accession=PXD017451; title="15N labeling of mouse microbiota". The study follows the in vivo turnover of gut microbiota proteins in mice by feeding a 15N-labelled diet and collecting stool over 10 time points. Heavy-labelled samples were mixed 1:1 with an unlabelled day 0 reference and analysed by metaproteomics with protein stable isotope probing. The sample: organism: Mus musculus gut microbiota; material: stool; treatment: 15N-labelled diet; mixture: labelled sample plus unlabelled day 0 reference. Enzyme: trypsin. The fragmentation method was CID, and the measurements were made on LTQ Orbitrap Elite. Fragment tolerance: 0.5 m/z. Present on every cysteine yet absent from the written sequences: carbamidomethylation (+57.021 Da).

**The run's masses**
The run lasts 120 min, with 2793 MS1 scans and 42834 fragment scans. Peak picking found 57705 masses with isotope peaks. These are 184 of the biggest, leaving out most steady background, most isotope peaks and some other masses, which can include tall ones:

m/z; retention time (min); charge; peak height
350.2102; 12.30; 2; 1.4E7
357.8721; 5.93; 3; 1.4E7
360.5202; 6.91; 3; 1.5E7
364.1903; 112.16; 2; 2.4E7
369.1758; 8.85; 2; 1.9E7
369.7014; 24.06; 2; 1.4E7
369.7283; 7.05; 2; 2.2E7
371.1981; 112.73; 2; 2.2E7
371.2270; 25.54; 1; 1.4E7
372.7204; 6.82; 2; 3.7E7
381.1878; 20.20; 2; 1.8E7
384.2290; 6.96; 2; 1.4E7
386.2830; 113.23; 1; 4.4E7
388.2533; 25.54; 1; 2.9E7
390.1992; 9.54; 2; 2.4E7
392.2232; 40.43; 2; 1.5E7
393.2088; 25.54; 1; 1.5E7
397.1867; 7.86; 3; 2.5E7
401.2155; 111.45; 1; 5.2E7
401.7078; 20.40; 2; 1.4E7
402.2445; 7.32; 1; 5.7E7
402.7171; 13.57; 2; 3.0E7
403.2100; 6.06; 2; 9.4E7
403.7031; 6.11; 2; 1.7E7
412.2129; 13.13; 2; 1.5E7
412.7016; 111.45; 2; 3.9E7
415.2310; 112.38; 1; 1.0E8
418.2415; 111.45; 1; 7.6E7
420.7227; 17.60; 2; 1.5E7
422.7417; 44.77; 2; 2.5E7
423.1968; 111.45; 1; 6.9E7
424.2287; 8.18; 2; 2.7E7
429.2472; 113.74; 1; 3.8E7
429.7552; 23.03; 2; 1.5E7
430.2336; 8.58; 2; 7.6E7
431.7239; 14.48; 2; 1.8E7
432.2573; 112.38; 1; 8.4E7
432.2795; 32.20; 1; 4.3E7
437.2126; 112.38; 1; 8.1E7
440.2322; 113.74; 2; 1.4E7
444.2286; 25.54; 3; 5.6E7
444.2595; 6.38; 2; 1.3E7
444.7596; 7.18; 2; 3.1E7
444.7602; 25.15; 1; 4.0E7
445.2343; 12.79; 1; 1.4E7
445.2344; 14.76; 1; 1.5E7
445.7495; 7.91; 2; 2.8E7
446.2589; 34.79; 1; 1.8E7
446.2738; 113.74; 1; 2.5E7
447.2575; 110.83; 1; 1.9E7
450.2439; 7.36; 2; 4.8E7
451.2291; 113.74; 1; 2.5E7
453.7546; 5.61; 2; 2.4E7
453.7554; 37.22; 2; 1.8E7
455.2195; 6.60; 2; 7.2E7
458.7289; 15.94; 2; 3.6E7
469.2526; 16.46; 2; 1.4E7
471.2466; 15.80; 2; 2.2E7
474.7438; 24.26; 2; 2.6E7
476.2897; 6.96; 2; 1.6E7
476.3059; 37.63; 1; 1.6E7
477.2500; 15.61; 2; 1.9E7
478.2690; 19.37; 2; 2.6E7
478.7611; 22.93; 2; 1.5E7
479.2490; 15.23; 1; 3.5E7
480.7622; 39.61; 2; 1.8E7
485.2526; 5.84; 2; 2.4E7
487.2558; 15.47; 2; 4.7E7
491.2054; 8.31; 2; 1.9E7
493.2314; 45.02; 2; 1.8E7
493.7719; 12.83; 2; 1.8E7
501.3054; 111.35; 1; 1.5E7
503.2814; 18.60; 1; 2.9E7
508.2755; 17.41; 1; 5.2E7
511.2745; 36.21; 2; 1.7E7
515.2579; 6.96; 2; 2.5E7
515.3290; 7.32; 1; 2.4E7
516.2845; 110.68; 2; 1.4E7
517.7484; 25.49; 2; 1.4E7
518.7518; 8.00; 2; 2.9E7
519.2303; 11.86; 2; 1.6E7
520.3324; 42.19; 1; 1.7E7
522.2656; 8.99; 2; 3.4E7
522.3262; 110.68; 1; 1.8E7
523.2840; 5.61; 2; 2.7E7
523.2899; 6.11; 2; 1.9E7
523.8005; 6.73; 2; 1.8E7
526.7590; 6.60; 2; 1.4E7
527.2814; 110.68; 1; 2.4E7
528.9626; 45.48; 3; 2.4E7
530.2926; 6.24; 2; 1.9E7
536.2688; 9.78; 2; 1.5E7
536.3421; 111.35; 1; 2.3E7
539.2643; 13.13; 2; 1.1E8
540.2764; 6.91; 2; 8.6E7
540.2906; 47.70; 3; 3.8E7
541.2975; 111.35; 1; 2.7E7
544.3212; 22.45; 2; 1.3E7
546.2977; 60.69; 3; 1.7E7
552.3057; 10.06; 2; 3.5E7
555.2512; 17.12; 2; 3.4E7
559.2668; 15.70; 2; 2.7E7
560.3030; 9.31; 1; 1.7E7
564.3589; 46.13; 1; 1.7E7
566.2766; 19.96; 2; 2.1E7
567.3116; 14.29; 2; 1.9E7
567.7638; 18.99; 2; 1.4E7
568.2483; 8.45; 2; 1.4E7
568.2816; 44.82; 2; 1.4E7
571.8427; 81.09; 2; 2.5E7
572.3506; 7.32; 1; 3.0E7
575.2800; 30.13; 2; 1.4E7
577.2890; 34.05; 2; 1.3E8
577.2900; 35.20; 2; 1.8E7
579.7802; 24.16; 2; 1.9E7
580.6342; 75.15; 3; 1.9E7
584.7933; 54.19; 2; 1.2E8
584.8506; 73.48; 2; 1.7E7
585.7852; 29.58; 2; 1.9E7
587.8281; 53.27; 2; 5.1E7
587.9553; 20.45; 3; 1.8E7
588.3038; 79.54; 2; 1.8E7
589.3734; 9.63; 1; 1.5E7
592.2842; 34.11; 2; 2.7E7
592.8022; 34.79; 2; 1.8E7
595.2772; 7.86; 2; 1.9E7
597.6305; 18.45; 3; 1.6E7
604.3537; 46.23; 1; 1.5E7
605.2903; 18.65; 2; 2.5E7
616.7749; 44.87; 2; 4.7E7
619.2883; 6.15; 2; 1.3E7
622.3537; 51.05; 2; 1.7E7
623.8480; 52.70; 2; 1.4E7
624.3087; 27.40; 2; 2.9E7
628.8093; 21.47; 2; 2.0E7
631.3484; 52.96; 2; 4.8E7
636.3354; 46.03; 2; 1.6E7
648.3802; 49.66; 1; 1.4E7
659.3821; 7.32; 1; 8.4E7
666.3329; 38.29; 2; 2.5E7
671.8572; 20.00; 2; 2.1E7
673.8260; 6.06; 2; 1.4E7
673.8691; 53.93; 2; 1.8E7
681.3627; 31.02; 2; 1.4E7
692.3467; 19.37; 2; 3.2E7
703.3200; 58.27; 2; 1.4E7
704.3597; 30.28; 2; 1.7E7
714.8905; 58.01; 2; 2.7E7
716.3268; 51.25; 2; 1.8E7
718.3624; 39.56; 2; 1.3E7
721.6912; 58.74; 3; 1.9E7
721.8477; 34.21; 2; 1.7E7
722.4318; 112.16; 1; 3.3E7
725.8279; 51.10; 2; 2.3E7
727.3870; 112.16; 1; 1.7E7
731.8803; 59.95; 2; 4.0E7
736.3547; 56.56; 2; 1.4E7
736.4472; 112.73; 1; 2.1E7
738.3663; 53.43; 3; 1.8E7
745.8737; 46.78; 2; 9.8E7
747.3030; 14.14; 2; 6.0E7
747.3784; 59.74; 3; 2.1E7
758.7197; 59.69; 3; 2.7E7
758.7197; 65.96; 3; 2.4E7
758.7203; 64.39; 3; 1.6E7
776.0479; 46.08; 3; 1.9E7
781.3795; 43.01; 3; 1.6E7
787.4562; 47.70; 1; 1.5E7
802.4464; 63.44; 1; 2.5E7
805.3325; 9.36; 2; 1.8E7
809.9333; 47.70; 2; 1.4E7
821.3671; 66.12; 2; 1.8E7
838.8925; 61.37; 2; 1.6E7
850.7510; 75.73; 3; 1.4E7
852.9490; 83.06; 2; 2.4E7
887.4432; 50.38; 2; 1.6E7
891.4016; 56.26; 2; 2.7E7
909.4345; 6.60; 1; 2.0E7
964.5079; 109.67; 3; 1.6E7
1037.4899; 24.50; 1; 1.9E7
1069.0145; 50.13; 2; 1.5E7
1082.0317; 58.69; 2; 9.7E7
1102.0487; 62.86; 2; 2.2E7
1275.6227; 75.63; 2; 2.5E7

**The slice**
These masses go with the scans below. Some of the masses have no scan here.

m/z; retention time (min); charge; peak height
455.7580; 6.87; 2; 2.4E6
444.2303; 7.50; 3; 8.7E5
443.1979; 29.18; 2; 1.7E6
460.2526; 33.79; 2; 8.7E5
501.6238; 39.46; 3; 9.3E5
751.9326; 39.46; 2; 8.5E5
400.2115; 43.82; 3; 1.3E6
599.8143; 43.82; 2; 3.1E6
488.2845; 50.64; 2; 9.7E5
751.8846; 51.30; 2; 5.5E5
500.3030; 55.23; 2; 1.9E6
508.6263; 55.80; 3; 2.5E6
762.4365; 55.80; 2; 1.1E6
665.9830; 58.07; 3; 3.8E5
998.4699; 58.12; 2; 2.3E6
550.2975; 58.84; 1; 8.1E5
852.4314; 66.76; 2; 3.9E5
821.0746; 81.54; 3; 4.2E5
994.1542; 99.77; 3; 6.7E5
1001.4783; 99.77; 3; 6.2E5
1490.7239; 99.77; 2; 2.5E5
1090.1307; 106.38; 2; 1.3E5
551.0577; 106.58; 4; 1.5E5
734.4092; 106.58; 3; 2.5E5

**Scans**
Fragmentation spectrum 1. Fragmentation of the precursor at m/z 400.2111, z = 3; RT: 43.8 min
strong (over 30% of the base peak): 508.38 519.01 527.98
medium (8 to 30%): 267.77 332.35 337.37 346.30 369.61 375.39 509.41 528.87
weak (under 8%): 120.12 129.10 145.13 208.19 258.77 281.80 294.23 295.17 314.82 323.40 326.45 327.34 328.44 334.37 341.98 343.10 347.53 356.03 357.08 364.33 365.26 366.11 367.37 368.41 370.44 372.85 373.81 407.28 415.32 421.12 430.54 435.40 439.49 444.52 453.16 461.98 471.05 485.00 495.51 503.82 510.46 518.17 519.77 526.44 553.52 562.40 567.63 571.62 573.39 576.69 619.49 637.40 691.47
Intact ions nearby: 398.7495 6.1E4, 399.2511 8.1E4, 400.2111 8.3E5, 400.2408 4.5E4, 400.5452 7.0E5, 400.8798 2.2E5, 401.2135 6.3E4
Sequence: GSNRFETLFK [99%]
Annotation:
294.23 → y2 +FK
407.28 → y3 +L
508.38 → y4 +T
637.40 → y5 +E
527.98 → y8^2+ +NRF
145.13 → b2 +GS
415.32 → b4 +NR
346.30 → b6^2+ +FE
519.01 → y8-18^2+
375.39 → y9-18^3+
337.37 → b6-18^2+
120.12 → imm. F
509.41 → y4 13C

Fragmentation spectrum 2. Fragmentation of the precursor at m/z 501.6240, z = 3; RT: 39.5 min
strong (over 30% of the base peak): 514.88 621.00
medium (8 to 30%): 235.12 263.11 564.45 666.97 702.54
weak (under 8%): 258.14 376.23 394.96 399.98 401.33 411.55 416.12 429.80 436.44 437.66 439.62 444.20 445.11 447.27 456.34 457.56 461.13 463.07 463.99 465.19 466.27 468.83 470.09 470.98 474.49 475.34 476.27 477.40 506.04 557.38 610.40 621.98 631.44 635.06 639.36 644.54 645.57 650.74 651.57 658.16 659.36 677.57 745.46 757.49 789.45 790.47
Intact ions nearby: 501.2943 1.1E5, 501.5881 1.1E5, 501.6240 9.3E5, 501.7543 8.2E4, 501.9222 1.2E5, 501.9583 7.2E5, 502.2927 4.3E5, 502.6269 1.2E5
Sequence: VYLVPGKGDVTINK [99%]
Annotation:
564.45 → y11^2+
621.00 → y12^2+ +L
702.54 → y13^2+ +Y
468.83 → y13^3+
263.11 → b2 +VY
376.23 → b3 +L
235.12 → a2
514.88 → y10^2+ or b10^2+

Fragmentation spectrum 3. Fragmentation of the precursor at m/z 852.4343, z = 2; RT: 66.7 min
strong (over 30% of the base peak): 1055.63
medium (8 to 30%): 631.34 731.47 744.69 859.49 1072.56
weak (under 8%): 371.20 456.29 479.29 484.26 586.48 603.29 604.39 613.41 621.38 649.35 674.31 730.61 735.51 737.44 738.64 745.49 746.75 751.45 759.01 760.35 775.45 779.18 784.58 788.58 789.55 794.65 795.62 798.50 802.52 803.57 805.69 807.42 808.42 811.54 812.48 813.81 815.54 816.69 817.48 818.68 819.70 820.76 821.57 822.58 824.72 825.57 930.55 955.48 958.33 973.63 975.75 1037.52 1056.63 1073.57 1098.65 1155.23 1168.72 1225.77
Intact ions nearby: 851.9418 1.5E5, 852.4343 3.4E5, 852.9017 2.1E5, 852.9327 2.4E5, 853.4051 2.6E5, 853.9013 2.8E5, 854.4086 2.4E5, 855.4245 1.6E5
Sequence: FSEDGLPVGAGLEDLGK [90%]
Annotation:
731.47 → y7
802.52 → y8 +A
859.49 → y9 +G
1055.63 → y11 +PV
1168.72 → y12 +L
1225.77 → y13 +G
479.29 → b4
649.35 → b6 +GL
973.63 → b10
784.58 → y8-18
631.34 → b6-18
955.48 → b10-18
621.38 → a6
803.57 → y8 13C
1056.63 → y11 13C

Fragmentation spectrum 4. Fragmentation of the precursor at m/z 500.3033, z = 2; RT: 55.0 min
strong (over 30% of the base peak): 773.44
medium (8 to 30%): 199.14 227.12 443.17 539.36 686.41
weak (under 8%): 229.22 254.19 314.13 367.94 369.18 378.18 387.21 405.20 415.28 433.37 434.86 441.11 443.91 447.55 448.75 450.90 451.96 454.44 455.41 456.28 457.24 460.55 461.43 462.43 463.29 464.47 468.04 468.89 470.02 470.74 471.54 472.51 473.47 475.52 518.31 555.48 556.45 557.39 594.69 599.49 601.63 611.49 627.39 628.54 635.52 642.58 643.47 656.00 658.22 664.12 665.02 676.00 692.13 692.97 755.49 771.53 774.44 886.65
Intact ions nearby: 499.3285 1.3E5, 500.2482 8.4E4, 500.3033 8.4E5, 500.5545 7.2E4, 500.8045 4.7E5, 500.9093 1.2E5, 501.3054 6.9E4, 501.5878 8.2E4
Sequence: IISFGPRPL [99%]
Annotation:
229.22 → y2 +PL
539.36 → y5 +GPR
686.41 → y6 +F
773.44 → y7 +S
227.12 → b2 +II
314.13 → b3 +S
518.31 → b5 +FG
771.53 → b7 +PR
755.49 → y7-18
443.17 → b4-18
199.14 → a2
774.44 → y7 13C

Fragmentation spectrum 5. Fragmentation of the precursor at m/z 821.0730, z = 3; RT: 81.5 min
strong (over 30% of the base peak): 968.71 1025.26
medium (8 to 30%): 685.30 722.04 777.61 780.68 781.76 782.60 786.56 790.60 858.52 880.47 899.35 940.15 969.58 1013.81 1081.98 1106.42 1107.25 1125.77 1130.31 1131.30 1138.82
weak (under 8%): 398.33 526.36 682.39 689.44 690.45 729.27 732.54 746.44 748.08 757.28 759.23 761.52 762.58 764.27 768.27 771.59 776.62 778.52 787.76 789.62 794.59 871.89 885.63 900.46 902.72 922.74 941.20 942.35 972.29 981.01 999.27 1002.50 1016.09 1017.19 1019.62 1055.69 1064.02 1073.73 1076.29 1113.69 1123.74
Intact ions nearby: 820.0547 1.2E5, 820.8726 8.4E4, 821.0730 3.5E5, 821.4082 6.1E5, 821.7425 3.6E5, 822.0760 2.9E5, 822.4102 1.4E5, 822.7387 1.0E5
Sequence: GQNILGYRPYADDVVDYFVQ(deam)K [95%]
Annotation:
685.30 → y5
899.35 → y7 +VD
1113.69 → y9 +DV
780.68 → y13^2+
858.52 → y14^2+ +R
940.15 → y15^2+ +Y
968.71 → y16^2+ +G
1025.26 → y17^2+ +L
1081.98 → y18^2+ +I
1138.82 → y19^2+ +N
526.36 → b5
746.44 → b7 +GY
781.76 → b14^2+
900.46 → y7 13C

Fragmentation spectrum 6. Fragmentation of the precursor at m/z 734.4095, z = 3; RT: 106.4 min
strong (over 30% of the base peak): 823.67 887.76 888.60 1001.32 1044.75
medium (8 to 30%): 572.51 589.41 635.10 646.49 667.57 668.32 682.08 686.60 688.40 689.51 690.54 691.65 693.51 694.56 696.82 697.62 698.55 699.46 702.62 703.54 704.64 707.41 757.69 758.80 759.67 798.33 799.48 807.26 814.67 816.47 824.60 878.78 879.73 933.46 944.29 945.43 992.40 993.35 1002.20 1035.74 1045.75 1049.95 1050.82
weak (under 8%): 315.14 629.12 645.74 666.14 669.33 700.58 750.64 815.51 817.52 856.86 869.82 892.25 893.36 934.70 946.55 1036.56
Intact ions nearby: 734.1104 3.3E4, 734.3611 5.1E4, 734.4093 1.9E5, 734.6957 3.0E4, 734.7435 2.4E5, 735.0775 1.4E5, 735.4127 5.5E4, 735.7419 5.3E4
Sequence: ISNIQEILPLLEQVVQSGAK, carrying a sodium ion in place of a proton (+21.982 Da) at an undetermined site [90%]
Annotation:
589.41 → y6
688.40 → y7 +V
816.47 → y8 +Q
635.10 → y12^2+
823.67 → y15^2+ +E(na)IL
887.76 → y16^2+ +Q
944.29 → y17^2+ +I
1001.32 → y18^2+ +N
1044.75 → y19^2+ +S
315.14 → b3 +ISN
707.41 → b6 +IQE(na)
933.46 → b8 +IL
572.51 → b10^2+ +PL
629.12 → b11^2+ +L
693.51 → b12^2+ +E
757.69 → b13^2+ +Q
807.26 → b14^2+ +V

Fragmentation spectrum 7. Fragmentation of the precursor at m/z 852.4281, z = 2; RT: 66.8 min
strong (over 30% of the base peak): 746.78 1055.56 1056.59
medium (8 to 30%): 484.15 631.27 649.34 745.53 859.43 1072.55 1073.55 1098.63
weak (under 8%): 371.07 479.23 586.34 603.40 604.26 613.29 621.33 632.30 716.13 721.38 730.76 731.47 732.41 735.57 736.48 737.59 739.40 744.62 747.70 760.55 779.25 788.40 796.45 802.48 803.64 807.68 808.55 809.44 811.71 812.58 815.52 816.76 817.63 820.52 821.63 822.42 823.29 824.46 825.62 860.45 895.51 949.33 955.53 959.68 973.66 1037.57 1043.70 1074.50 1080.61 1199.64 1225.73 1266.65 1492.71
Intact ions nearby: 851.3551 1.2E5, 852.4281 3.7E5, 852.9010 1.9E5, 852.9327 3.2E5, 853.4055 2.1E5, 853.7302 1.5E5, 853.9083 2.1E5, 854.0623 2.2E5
Same precursor as scan 3 and at about the same time. Shared peaks include scan 3's b4, b6, y7, y8, y9, y11 and y13.
Sequence: FSEDGLPVGAGLEDLGK [99%]
Annotation:
731.47 → y7
802.48 → y8 +A
859.43 → y9 +G
1055.56 → y11 +PV
1225.73 → y13 +GL
735.57 → y15^2+ +ED
479.23 → b4
649.34 → b6 +GL
1037.57 → y11-18
631.27 → b6-18
955.53 → b10-18
621.33 → a6
732.41 → y7 13C
803.64 → y8 13C
860.45 → y9 13C
1056.59 → y11 13C

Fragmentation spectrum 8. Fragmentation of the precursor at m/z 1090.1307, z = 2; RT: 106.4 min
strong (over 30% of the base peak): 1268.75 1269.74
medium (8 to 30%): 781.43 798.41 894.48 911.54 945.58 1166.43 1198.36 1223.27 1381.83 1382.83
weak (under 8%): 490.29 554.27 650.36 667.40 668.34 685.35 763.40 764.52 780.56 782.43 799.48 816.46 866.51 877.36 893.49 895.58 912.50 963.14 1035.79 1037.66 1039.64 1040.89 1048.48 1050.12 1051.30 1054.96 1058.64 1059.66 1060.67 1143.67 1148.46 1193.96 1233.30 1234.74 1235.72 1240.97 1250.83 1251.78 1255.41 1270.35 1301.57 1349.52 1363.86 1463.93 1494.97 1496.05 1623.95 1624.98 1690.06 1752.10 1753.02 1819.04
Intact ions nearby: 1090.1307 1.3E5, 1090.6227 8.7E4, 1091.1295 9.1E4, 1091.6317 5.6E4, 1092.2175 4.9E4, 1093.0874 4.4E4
Against scan 6, this peptide measures about 21.96 Da lighter. Recurring here: that scan's y8. Shifted by that mass: scan 6's b6 to 685.35, b8 to 911.54.
Sequence: ISNIQEILPLLEQVVQSGAK [90%]
Annotation:
490.29 → y5
816.46 → y8 +QVV
945.58 → y9 +E
1058.64 → y10 +L
1268.75 → y12 +PL
1381.83 → y13 +L
1494.97 → y14 +I
1623.95 → y15 +E
1752.10 → y16 +Q
685.35 → b6
798.41 → b7 +I
911.54 → b8 +L
1234.74 → b11 +PLL
1690.06 → b15
667.40 → b6-18
780.56 → b7-18
781.43 → b7-17
893.49 → b8-18
894.48 → b8-17
1463.93 → a13
782.43 → b7-17 13C
895.58 → b8-17 13C
912.50 → b8 13C
1059.66 → y10 13C
1235.72 → b11 13C
1269.74 → y12 13C
1382.83 → y13 13C
1496.05 → y14 13C
1624.98 → y15 13C
1753.02 → y16 13C

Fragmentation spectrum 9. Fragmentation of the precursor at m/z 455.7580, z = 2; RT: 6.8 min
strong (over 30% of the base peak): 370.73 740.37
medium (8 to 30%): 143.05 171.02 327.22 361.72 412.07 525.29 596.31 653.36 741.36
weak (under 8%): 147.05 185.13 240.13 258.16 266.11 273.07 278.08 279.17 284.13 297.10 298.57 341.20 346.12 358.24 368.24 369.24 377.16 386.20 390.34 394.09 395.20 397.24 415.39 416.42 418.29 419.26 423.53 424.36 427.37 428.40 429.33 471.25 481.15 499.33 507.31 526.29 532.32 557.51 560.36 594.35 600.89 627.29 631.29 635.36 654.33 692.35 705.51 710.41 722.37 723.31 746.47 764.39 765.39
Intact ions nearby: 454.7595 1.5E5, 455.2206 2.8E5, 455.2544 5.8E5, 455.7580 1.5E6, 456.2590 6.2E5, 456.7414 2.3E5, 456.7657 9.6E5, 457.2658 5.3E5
Sequence: GISGAIQHK [99%]
Annotation:
147.05 → y1 +K
284.13 → y2 +H
412.07 → y3 +Q
525.29 → y4 +I
596.31 → y5 +A
653.36 → y6 +G
327.22 → y6^2+
740.37 → y7 +S
370.73 → y7^2+
171.02 → b2 +GI
258.16 → b3 +S
386.20 → b5 +GA
499.33 → b6 +I
627.29 → b7 +Q
764.39 → b8 +H
266.11 → y2-18
395.20 → y3-17
507.31 → y4-18
635.36 → y6-18
722.37 → y7-18
361.72 → y7-18^2+
240.13 → b3-18
297.10 → b4-18
368.24 → b5-18
481.15 → b6-18
143.05 → a2
471.25 → a6
526.29 → y4 13C
654.33 → y6 13C
741.36 → y7 13C
765.39 → b8 13C

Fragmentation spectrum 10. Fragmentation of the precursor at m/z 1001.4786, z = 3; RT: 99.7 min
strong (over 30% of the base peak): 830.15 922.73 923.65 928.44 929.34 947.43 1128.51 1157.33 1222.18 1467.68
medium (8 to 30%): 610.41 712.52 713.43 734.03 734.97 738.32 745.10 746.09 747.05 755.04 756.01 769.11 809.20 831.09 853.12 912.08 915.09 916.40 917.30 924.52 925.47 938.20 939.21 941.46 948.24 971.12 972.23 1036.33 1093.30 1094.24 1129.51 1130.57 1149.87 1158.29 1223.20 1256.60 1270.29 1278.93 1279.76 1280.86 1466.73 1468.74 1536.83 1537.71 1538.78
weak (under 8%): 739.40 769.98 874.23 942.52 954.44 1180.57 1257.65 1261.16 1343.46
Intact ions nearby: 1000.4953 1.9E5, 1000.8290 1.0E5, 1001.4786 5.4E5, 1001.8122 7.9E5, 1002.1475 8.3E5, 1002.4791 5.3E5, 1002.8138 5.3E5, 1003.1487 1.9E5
Sequence: no confident match

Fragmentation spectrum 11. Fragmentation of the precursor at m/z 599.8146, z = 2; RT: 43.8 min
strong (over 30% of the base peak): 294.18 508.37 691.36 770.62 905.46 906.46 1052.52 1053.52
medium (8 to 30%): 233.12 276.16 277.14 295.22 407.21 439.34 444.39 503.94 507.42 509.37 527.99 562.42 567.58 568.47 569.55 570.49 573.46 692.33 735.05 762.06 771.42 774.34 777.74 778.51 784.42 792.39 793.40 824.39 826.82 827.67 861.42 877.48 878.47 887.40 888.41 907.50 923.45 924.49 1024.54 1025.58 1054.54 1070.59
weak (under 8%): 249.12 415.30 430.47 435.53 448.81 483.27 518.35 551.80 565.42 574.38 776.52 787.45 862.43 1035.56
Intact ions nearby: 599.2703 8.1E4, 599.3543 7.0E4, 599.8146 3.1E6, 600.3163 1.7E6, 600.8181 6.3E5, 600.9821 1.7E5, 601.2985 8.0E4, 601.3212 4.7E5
Same neutral mass as scan 1, at another charge and at about the same time. The peaks in common include that scan's b4, y2, y3, y4 and y8^2+.
Sequence: GSNRFETLFK [99%]
Annotation:
294.18 → y2 +FK
407.21 → y3 +L
508.37 → y4 +T
784.42 → y6 +FE
1054.54 → y8 +NR
527.99 → y8^2+
415.30 → b4
691.36 → b6 +FE
792.39 → b7 +T
905.46 → b8 +L
1052.52 → b9 +F
276.16 → y2-18
277.14 → y2-17
774.34 → b7-18
887.40 → b8-18
1035.56 → b9-17
877.48 → a8
1024.54 → a9
562.42 → b5 or y9-18^2+
509.37 → y4 13C
692.33 → b6 13C
793.40 → b7 13C
906.46 → b8 13C
1053.52 → b9 13C

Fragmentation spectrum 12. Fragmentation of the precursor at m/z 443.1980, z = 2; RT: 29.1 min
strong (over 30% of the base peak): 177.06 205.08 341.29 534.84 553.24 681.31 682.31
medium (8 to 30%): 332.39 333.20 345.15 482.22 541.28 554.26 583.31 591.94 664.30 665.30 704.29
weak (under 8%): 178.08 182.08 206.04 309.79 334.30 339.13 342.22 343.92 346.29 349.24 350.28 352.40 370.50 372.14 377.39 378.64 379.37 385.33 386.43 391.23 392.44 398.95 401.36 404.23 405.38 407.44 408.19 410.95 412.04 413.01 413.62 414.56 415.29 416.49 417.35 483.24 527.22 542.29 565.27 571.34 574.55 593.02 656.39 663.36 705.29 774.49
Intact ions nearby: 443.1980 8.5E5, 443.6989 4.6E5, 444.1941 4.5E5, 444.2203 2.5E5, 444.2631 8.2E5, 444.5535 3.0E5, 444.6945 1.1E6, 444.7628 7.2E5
Sequence: GFQAHYY [99%]
Annotation:
182.08 → y1 +Y
345.15 → y2 +Y
482.22 → y3 +H
553.24 → y4 +A
681.31 → y5 +Q
341.29 → y5^2+
205.08 → b2 +GF
333.20 → b3 +Q
404.23 → b4 +A
541.28 → b5 +H
704.29 → b6 +Y
664.30 → y5-17
177.06 → a2
483.24 → y3 13C
554.26 → y4 13C
665.30 → y5-17 13C
682.31 → y5 13C
705.29 → b6 13C

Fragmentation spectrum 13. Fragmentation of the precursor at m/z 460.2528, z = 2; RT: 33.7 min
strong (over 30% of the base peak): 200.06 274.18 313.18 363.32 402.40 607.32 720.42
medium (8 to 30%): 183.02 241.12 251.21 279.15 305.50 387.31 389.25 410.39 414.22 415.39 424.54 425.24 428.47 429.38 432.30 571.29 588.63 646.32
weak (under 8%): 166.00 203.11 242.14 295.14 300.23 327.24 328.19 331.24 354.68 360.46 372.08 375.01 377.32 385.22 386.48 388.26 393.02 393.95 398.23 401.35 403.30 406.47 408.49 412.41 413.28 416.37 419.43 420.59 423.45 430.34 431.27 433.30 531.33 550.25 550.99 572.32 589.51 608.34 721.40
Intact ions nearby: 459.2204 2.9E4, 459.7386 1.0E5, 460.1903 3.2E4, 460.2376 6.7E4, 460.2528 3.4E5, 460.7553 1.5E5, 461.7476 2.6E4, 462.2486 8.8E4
Sequence: AQIFADVR [98%]
Annotation:
274.18 → y2 +VR
389.25 → y3 +D
607.32 → y5 +FA
720.42 → y6 +I
200.06 → b2 +AQ
313.18 → b3 +I
531.33 → b5 +FA
646.32 → b6 +D
183.02 → b2-17
295.14 → b3-18
432.30 → a4
608.34 → y5 13C
721.40 → y6 13C

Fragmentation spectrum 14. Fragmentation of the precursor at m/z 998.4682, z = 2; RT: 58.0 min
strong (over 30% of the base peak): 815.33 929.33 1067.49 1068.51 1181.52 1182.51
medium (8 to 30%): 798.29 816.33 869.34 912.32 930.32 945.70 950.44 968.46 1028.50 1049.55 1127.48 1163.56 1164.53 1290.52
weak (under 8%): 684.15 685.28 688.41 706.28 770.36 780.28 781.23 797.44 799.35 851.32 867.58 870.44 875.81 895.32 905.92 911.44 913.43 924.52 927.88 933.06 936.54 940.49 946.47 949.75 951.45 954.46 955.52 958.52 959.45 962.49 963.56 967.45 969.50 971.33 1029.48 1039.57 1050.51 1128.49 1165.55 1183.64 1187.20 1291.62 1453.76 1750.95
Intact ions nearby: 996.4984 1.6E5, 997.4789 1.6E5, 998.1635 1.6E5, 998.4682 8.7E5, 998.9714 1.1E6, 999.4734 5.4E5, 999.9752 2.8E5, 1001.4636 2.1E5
Sequence: VPSGTTYYVVNPDNNENL [90%]
Annotation:
815.33 → y7
929.33 → y8 +N
1028.50 → y9 +V
1127.48 → y10 +V
1290.52 → y11 +Y
706.28 → b7
869.34 → b8 +Y
968.46 → b9 +V
1067.49 → b10 +V
1181.52 → b11 +N
798.29 → y7-17
911.44 → y8-18
912.32 → y8-17
688.41 → b7-18
851.32 → b8-18
950.44 → b9-18
1049.55 → b10-18
1163.56 → b11-18
1164.53 → b11-17
1039.57 → a10
799.35 → y7-17 13C
816.33 → y7 13C
870.44 → b8 13C
913.43 → y8-17 13C
930.32 → y8 13C
951.45 → b9-18 13C
969.50 → b9 13C
1029.48 → y9 13C
1050.51 → b10-18 13C
1068.51 → b10 13C
1128.49 → y10 13C
1165.55 → b11-17 13C
1182.51 → b11 13C
1291.62 → y11 13C

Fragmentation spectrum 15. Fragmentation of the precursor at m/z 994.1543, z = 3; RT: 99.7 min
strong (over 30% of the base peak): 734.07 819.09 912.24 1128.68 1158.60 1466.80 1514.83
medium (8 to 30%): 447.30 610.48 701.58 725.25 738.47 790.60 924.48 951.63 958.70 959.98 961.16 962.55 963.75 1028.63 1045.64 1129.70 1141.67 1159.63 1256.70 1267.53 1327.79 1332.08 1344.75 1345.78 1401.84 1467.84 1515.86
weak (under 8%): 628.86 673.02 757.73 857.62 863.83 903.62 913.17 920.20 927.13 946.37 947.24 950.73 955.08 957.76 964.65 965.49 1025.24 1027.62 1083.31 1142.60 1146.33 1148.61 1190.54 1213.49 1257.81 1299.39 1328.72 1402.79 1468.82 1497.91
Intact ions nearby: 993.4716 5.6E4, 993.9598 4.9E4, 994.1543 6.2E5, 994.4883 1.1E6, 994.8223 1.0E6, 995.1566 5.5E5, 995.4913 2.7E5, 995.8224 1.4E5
Sequence: YGPENEQNLLWGLPLQFGWQYQSGR [99%]
Annotation:
610.48 → y5
738.47 → y6 +Q
924.48 → y7 +W
1128.68 → y9 +FG
1256.70 → y10 +Q
628.86 → y10^2+
1466.80 → y12 +PL
734.07 → y12^2+
790.60 → y13^2+ +L
819.09 → y14^2+ +G
912.24 → y15^2+ +W
1025.24 → y17^2+ +LL
1146.33 → y19^2+ +QN
1045.64 → b9
1158.60 → b10 +L
1344.75 → b11 +W
1401.84 → b12 +G
701.58 → b12^2+
1514.83 → b13 +L
927.13 → b16^2+ +PLQ
1027.62 → b9-18
1028.63 → b9-17
1141.67 → b10-17
1327.79 → b11-17
447.30 → y4 or b4
1267.53 → b21^2+ or y21^2+
1332.08 → b22^2+ or y22^2+
1129.70 → y9 13C
1142.60 → b10-17 13C
1159.63 → b10 13C
1257.81 → y10 13C
1328.72 → b11-17 13C
1345.78 → b11 13C
1402.79 → b12 13C
1467.84 → y12 13C
1515.86 → b13 13C

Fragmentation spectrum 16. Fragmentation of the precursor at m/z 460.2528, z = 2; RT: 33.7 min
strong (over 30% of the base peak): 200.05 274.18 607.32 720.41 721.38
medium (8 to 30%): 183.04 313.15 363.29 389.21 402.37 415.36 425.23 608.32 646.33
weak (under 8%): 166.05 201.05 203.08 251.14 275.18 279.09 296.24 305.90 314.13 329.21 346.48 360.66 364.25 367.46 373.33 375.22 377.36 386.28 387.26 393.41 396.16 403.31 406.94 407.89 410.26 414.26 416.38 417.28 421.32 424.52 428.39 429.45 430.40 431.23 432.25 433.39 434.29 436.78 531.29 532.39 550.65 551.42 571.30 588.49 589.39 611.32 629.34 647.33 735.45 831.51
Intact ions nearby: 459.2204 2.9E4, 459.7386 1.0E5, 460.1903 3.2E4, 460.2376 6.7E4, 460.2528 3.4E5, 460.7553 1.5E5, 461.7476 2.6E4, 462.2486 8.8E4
Same precursor as scan 13 and at about the same time. The peaks in common include scan 13's b2, b3, b5, b6, y2, y3, y5 and y6.
Sequence: AQIFADVR [99%]
Annotation:
274.18 → y2 +VR
389.21 → y3 +D
607.32 → y5 +FA
720.41 → y6 +I
425.23 → y7^2+ +Q
200.05 → b2 +AQ
313.15 → b3 +I
531.29 → b5 +FA
646.33 → b6 +D
183.04 → b2-17
296.24 → b3-17
629.34 → b6-17
608.32 → y5 13C
647.33 → b6 13C
721.38 → y6 13C

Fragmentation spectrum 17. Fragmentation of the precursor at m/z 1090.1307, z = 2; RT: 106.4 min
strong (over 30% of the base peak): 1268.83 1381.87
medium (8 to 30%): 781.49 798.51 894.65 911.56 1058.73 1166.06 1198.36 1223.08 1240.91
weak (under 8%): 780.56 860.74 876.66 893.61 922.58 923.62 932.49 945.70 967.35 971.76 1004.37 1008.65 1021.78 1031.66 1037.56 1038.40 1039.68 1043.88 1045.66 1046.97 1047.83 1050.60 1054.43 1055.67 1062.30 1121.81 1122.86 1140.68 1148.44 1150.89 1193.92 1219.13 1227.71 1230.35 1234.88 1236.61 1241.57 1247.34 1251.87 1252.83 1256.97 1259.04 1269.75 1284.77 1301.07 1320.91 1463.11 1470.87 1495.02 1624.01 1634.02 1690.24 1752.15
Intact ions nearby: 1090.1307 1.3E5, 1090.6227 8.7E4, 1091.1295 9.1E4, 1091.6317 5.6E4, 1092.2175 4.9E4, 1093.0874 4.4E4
Same precursor as scan 8 and at about the same time. The peaks in common include that scan's b11, y9, y10, y12, y13, y14, y15 and y16.
Sequence: ISNIQEILPLLEQVVQSGAK [90%]
Annotation:
945.70 → y9
1058.73 → y10 +L
1268.83 → y12 +PL
1381.87 → y13 +L
1495.02 → y14 +I
1624.01 → y15 +E
1752.15 → y16 +Q
876.66 → y16^2+
798.51 → b7
911.56 → b8 +L
1008.65 → b9 +P
1121.81 → b10 +L
1234.88 → b11 +L
1251.87 → y12-17
780.56 → b7-18
781.49 → b7-17
893.61 → b8-18
894.65 → b8-17
1269.75 → y12 13C

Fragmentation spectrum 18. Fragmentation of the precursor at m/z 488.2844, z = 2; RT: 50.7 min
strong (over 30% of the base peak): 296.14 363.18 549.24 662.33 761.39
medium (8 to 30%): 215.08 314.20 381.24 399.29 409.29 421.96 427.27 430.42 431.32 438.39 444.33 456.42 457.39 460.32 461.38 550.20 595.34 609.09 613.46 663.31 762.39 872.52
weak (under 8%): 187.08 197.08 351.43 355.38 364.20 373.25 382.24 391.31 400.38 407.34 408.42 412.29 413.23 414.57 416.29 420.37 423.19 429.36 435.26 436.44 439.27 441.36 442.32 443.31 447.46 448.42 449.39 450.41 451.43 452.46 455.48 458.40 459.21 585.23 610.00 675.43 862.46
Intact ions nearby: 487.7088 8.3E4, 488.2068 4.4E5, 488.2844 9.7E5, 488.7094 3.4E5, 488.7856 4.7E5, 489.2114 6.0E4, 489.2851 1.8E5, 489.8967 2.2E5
Sequence: LTVLWSTR [99%]
Annotation:
363.18 → y3 +STR
549.24 → y4 +W
662.33 → y5 +L
761.39 → y6 +V
381.24 → y6^2+
862.46 → y7 +T
215.08 → b2 +LT
314.20 → b3 +V
427.27 → b4 +L
613.46 → b5 +W
197.08 → b2-18
296.14 → b3-18
409.29 → b4-18
595.34 → b5-18
187.08 → a2
399.29 → a4
364.20 → y3 13C
550.20 → y4 13C
663.31 → y5 13C
762.39 → y6 13C

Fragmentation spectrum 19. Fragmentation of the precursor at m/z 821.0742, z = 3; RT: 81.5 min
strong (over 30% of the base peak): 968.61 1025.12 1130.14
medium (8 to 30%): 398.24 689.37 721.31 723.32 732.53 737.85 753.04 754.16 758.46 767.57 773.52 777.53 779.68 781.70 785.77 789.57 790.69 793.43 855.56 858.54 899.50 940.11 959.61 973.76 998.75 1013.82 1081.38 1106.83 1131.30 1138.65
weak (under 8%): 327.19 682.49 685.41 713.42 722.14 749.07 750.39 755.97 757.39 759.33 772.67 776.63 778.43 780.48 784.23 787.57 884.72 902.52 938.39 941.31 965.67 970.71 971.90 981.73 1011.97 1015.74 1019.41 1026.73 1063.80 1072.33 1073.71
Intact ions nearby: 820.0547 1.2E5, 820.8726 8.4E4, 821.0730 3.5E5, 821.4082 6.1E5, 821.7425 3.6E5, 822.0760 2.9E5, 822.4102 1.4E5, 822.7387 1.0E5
Same precursor as scan 5 and at about the same time. The peaks in common include that scan's b14^2+, y5, y7, y14^2+, y15^2+, y16^2+, y17^2+ and y19^2+.
Sequence: GQNILGYRPYADDVVDYFVQ(deam)K [95%]
Annotation:
685.41 → y5
899.50 → y7 +VD
998.75 → y8 +V
858.54 → y14^2+
940.11 → y15^2+ +Y
968.61 → y16^2+ +G
1025.12 → y17^2+ +L
1081.38 → y18^2+ +I
1138.65 → y19^2+ +N
902.52 → b8
732.53 → b13^2+
781.70 → b14^2+ +V
970.71 → b17^2+ +VDY
959.61 → y16-18^2+

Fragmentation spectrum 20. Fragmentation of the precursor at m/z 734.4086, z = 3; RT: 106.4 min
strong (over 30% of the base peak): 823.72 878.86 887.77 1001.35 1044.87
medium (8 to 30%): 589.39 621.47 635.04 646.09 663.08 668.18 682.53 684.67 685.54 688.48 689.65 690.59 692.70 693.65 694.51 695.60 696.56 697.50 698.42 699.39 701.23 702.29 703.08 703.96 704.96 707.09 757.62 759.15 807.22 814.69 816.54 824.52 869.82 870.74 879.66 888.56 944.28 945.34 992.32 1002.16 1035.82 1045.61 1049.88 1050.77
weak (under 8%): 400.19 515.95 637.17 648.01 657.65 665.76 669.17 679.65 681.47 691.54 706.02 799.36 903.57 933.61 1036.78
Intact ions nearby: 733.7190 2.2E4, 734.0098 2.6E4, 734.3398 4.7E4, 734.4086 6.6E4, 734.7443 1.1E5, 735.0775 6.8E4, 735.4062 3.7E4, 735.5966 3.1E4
The same precursor as scan 6 and at about the same time. Recurring here: that scan's y7, y8, y12^2+, y15^2+, y16^2+, y17^2+, y18^2+ and y19^2+.
Sequence: ISNIQEILPLLEQVVQSGAK + a sodium ion in place of a proton (+21.982 Da) (site open) [90%]
Annotation:
589.39 → y6
688.48 → y7 +V
816.54 → y8 +Q
635.04 → y12^2+
823.72 → y15^2+ +E(na)IL
887.77 → y16^2+ +Q
944.28 → y17^2+ +I
1001.35 → y18^2+ +N
1044.87 → y19^2+ +S
933.61 → b8
693.65 → b12^2+
757.62 → b13^2+ +Q
807.22 → b14^2+ +V

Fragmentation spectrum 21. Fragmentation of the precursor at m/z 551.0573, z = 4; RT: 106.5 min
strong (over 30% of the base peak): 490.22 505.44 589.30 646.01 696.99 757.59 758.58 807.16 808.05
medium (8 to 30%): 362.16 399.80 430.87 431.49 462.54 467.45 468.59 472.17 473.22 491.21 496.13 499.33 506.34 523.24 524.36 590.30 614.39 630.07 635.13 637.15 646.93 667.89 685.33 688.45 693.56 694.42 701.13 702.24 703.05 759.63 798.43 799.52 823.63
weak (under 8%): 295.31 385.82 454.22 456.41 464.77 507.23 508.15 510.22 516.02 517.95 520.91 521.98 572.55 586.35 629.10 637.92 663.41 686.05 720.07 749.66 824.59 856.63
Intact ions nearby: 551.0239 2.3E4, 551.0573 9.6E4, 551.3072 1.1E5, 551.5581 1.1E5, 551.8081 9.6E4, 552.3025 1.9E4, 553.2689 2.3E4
Sequence: ISNIQEILPLLEQVVQSGAK and a sodium ion in place of a proton (+21.982 Da), position not fixed by the fragments [40%]
Annotation:
362.16 → y4
490.22 → y5 +Q
589.30 → y6 +V
295.31 → y6^2+
688.45 → y7 +V
646.01 → y12^2+
823.63 → y15^2+ +EIL
685.33 → b6
757.59 → b13^2+
807.16 → b14^2+ +V
856.63 → b15^2+ +V
473.22 → y5-17
693.56 → b12^2+ or y13-18^2+
798.43 → b7 or y8-18
491.21 → y5 13C
590.30 → y6 13C

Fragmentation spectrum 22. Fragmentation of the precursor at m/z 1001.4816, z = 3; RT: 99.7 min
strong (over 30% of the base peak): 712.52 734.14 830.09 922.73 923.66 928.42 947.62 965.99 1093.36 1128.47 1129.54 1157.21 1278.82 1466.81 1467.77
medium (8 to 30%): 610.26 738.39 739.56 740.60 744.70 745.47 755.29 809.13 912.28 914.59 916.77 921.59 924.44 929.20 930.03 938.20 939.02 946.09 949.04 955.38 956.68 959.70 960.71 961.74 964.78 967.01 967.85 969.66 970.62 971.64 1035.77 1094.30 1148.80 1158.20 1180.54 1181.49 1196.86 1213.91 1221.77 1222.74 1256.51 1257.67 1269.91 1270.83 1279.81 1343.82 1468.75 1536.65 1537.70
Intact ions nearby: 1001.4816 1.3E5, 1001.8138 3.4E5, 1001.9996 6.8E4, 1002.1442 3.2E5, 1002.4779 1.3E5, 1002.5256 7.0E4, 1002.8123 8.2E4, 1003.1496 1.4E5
Sequence: no peptide assigned

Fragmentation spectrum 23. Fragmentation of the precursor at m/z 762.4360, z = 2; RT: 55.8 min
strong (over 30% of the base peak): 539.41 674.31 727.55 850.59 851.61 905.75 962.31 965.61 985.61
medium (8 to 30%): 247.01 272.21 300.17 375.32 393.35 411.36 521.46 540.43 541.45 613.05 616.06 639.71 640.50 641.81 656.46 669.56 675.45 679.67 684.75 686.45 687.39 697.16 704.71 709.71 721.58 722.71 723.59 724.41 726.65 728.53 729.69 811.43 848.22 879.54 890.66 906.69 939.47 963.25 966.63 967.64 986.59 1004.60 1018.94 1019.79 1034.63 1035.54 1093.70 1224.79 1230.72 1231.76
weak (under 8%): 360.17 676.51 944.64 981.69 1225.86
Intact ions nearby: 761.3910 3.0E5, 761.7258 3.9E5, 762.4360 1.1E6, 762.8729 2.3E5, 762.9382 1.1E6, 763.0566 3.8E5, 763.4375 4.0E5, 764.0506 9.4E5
Sequence: WIMKDPTIPPVVK [99%]
Annotation:
539.41 → y5
850.59 → y8 +PTI
965.61 → y9 +D
1093.70 → y10 +K
1224.79 → y11 +M
613.05 → y11^2+
669.56 → y12^2+ +I
300.17 → b2 +WI
674.31 → b5 +MKD
985.61 → b8 +PTI
521.46 → y5-18
656.46 → b5-18
272.21 → a2
540.43 → y5 13C
675.45 → b5 13C
851.61 → y8 13C
966.63 → y9 13C
986.59 → b8 13C
1225.86 → y11 13C

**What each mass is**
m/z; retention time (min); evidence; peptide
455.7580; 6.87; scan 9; GISGAIQHK
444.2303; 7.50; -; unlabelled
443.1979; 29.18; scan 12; GFQAHYY
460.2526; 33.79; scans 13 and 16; AQIFADVR
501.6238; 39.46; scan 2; VYLVPGKGDVTINK
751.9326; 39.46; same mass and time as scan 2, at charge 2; VYLVPGKGDVTINK
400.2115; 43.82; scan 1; GSNRFETLFK
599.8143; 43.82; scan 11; GSNRFETLFK
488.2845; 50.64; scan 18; LTVLWSTR
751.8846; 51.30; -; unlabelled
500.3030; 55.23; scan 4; IISFGPRPL
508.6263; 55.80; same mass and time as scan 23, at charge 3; WIMKDPTIPPVVK
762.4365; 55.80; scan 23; WIMKDPTIPPVVK
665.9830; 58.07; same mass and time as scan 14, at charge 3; VPSGTTYYVVNPDNNENL
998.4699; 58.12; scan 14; VPSGTTYYVVNPDNNENL
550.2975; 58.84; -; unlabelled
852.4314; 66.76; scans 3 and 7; FSEDGLPVGAGLEDLGK
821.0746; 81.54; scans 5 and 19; GQNILGYRPYADDVVDYFVQ(deam)K
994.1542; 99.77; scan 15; YGPENEQNLLWGLPLQFGWQYQSGR
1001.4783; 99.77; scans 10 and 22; unlabelled
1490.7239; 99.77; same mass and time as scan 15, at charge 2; YGPENEQNLLWGLPLQFGWQYQSGR
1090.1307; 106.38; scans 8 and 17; ISNIQEILPLLEQVVQSGAK
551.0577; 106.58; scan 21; ISNIQEILPLLEQVVQSGAK and a sodium ion in place of a proton (+21.982 Da), position not fixed by the fragments (only a guess)
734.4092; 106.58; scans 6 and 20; ISNIQEILPLLEQVVQSGAK, carrying a sodium ion in place of a proton (+21.982 Da) at an undetermined site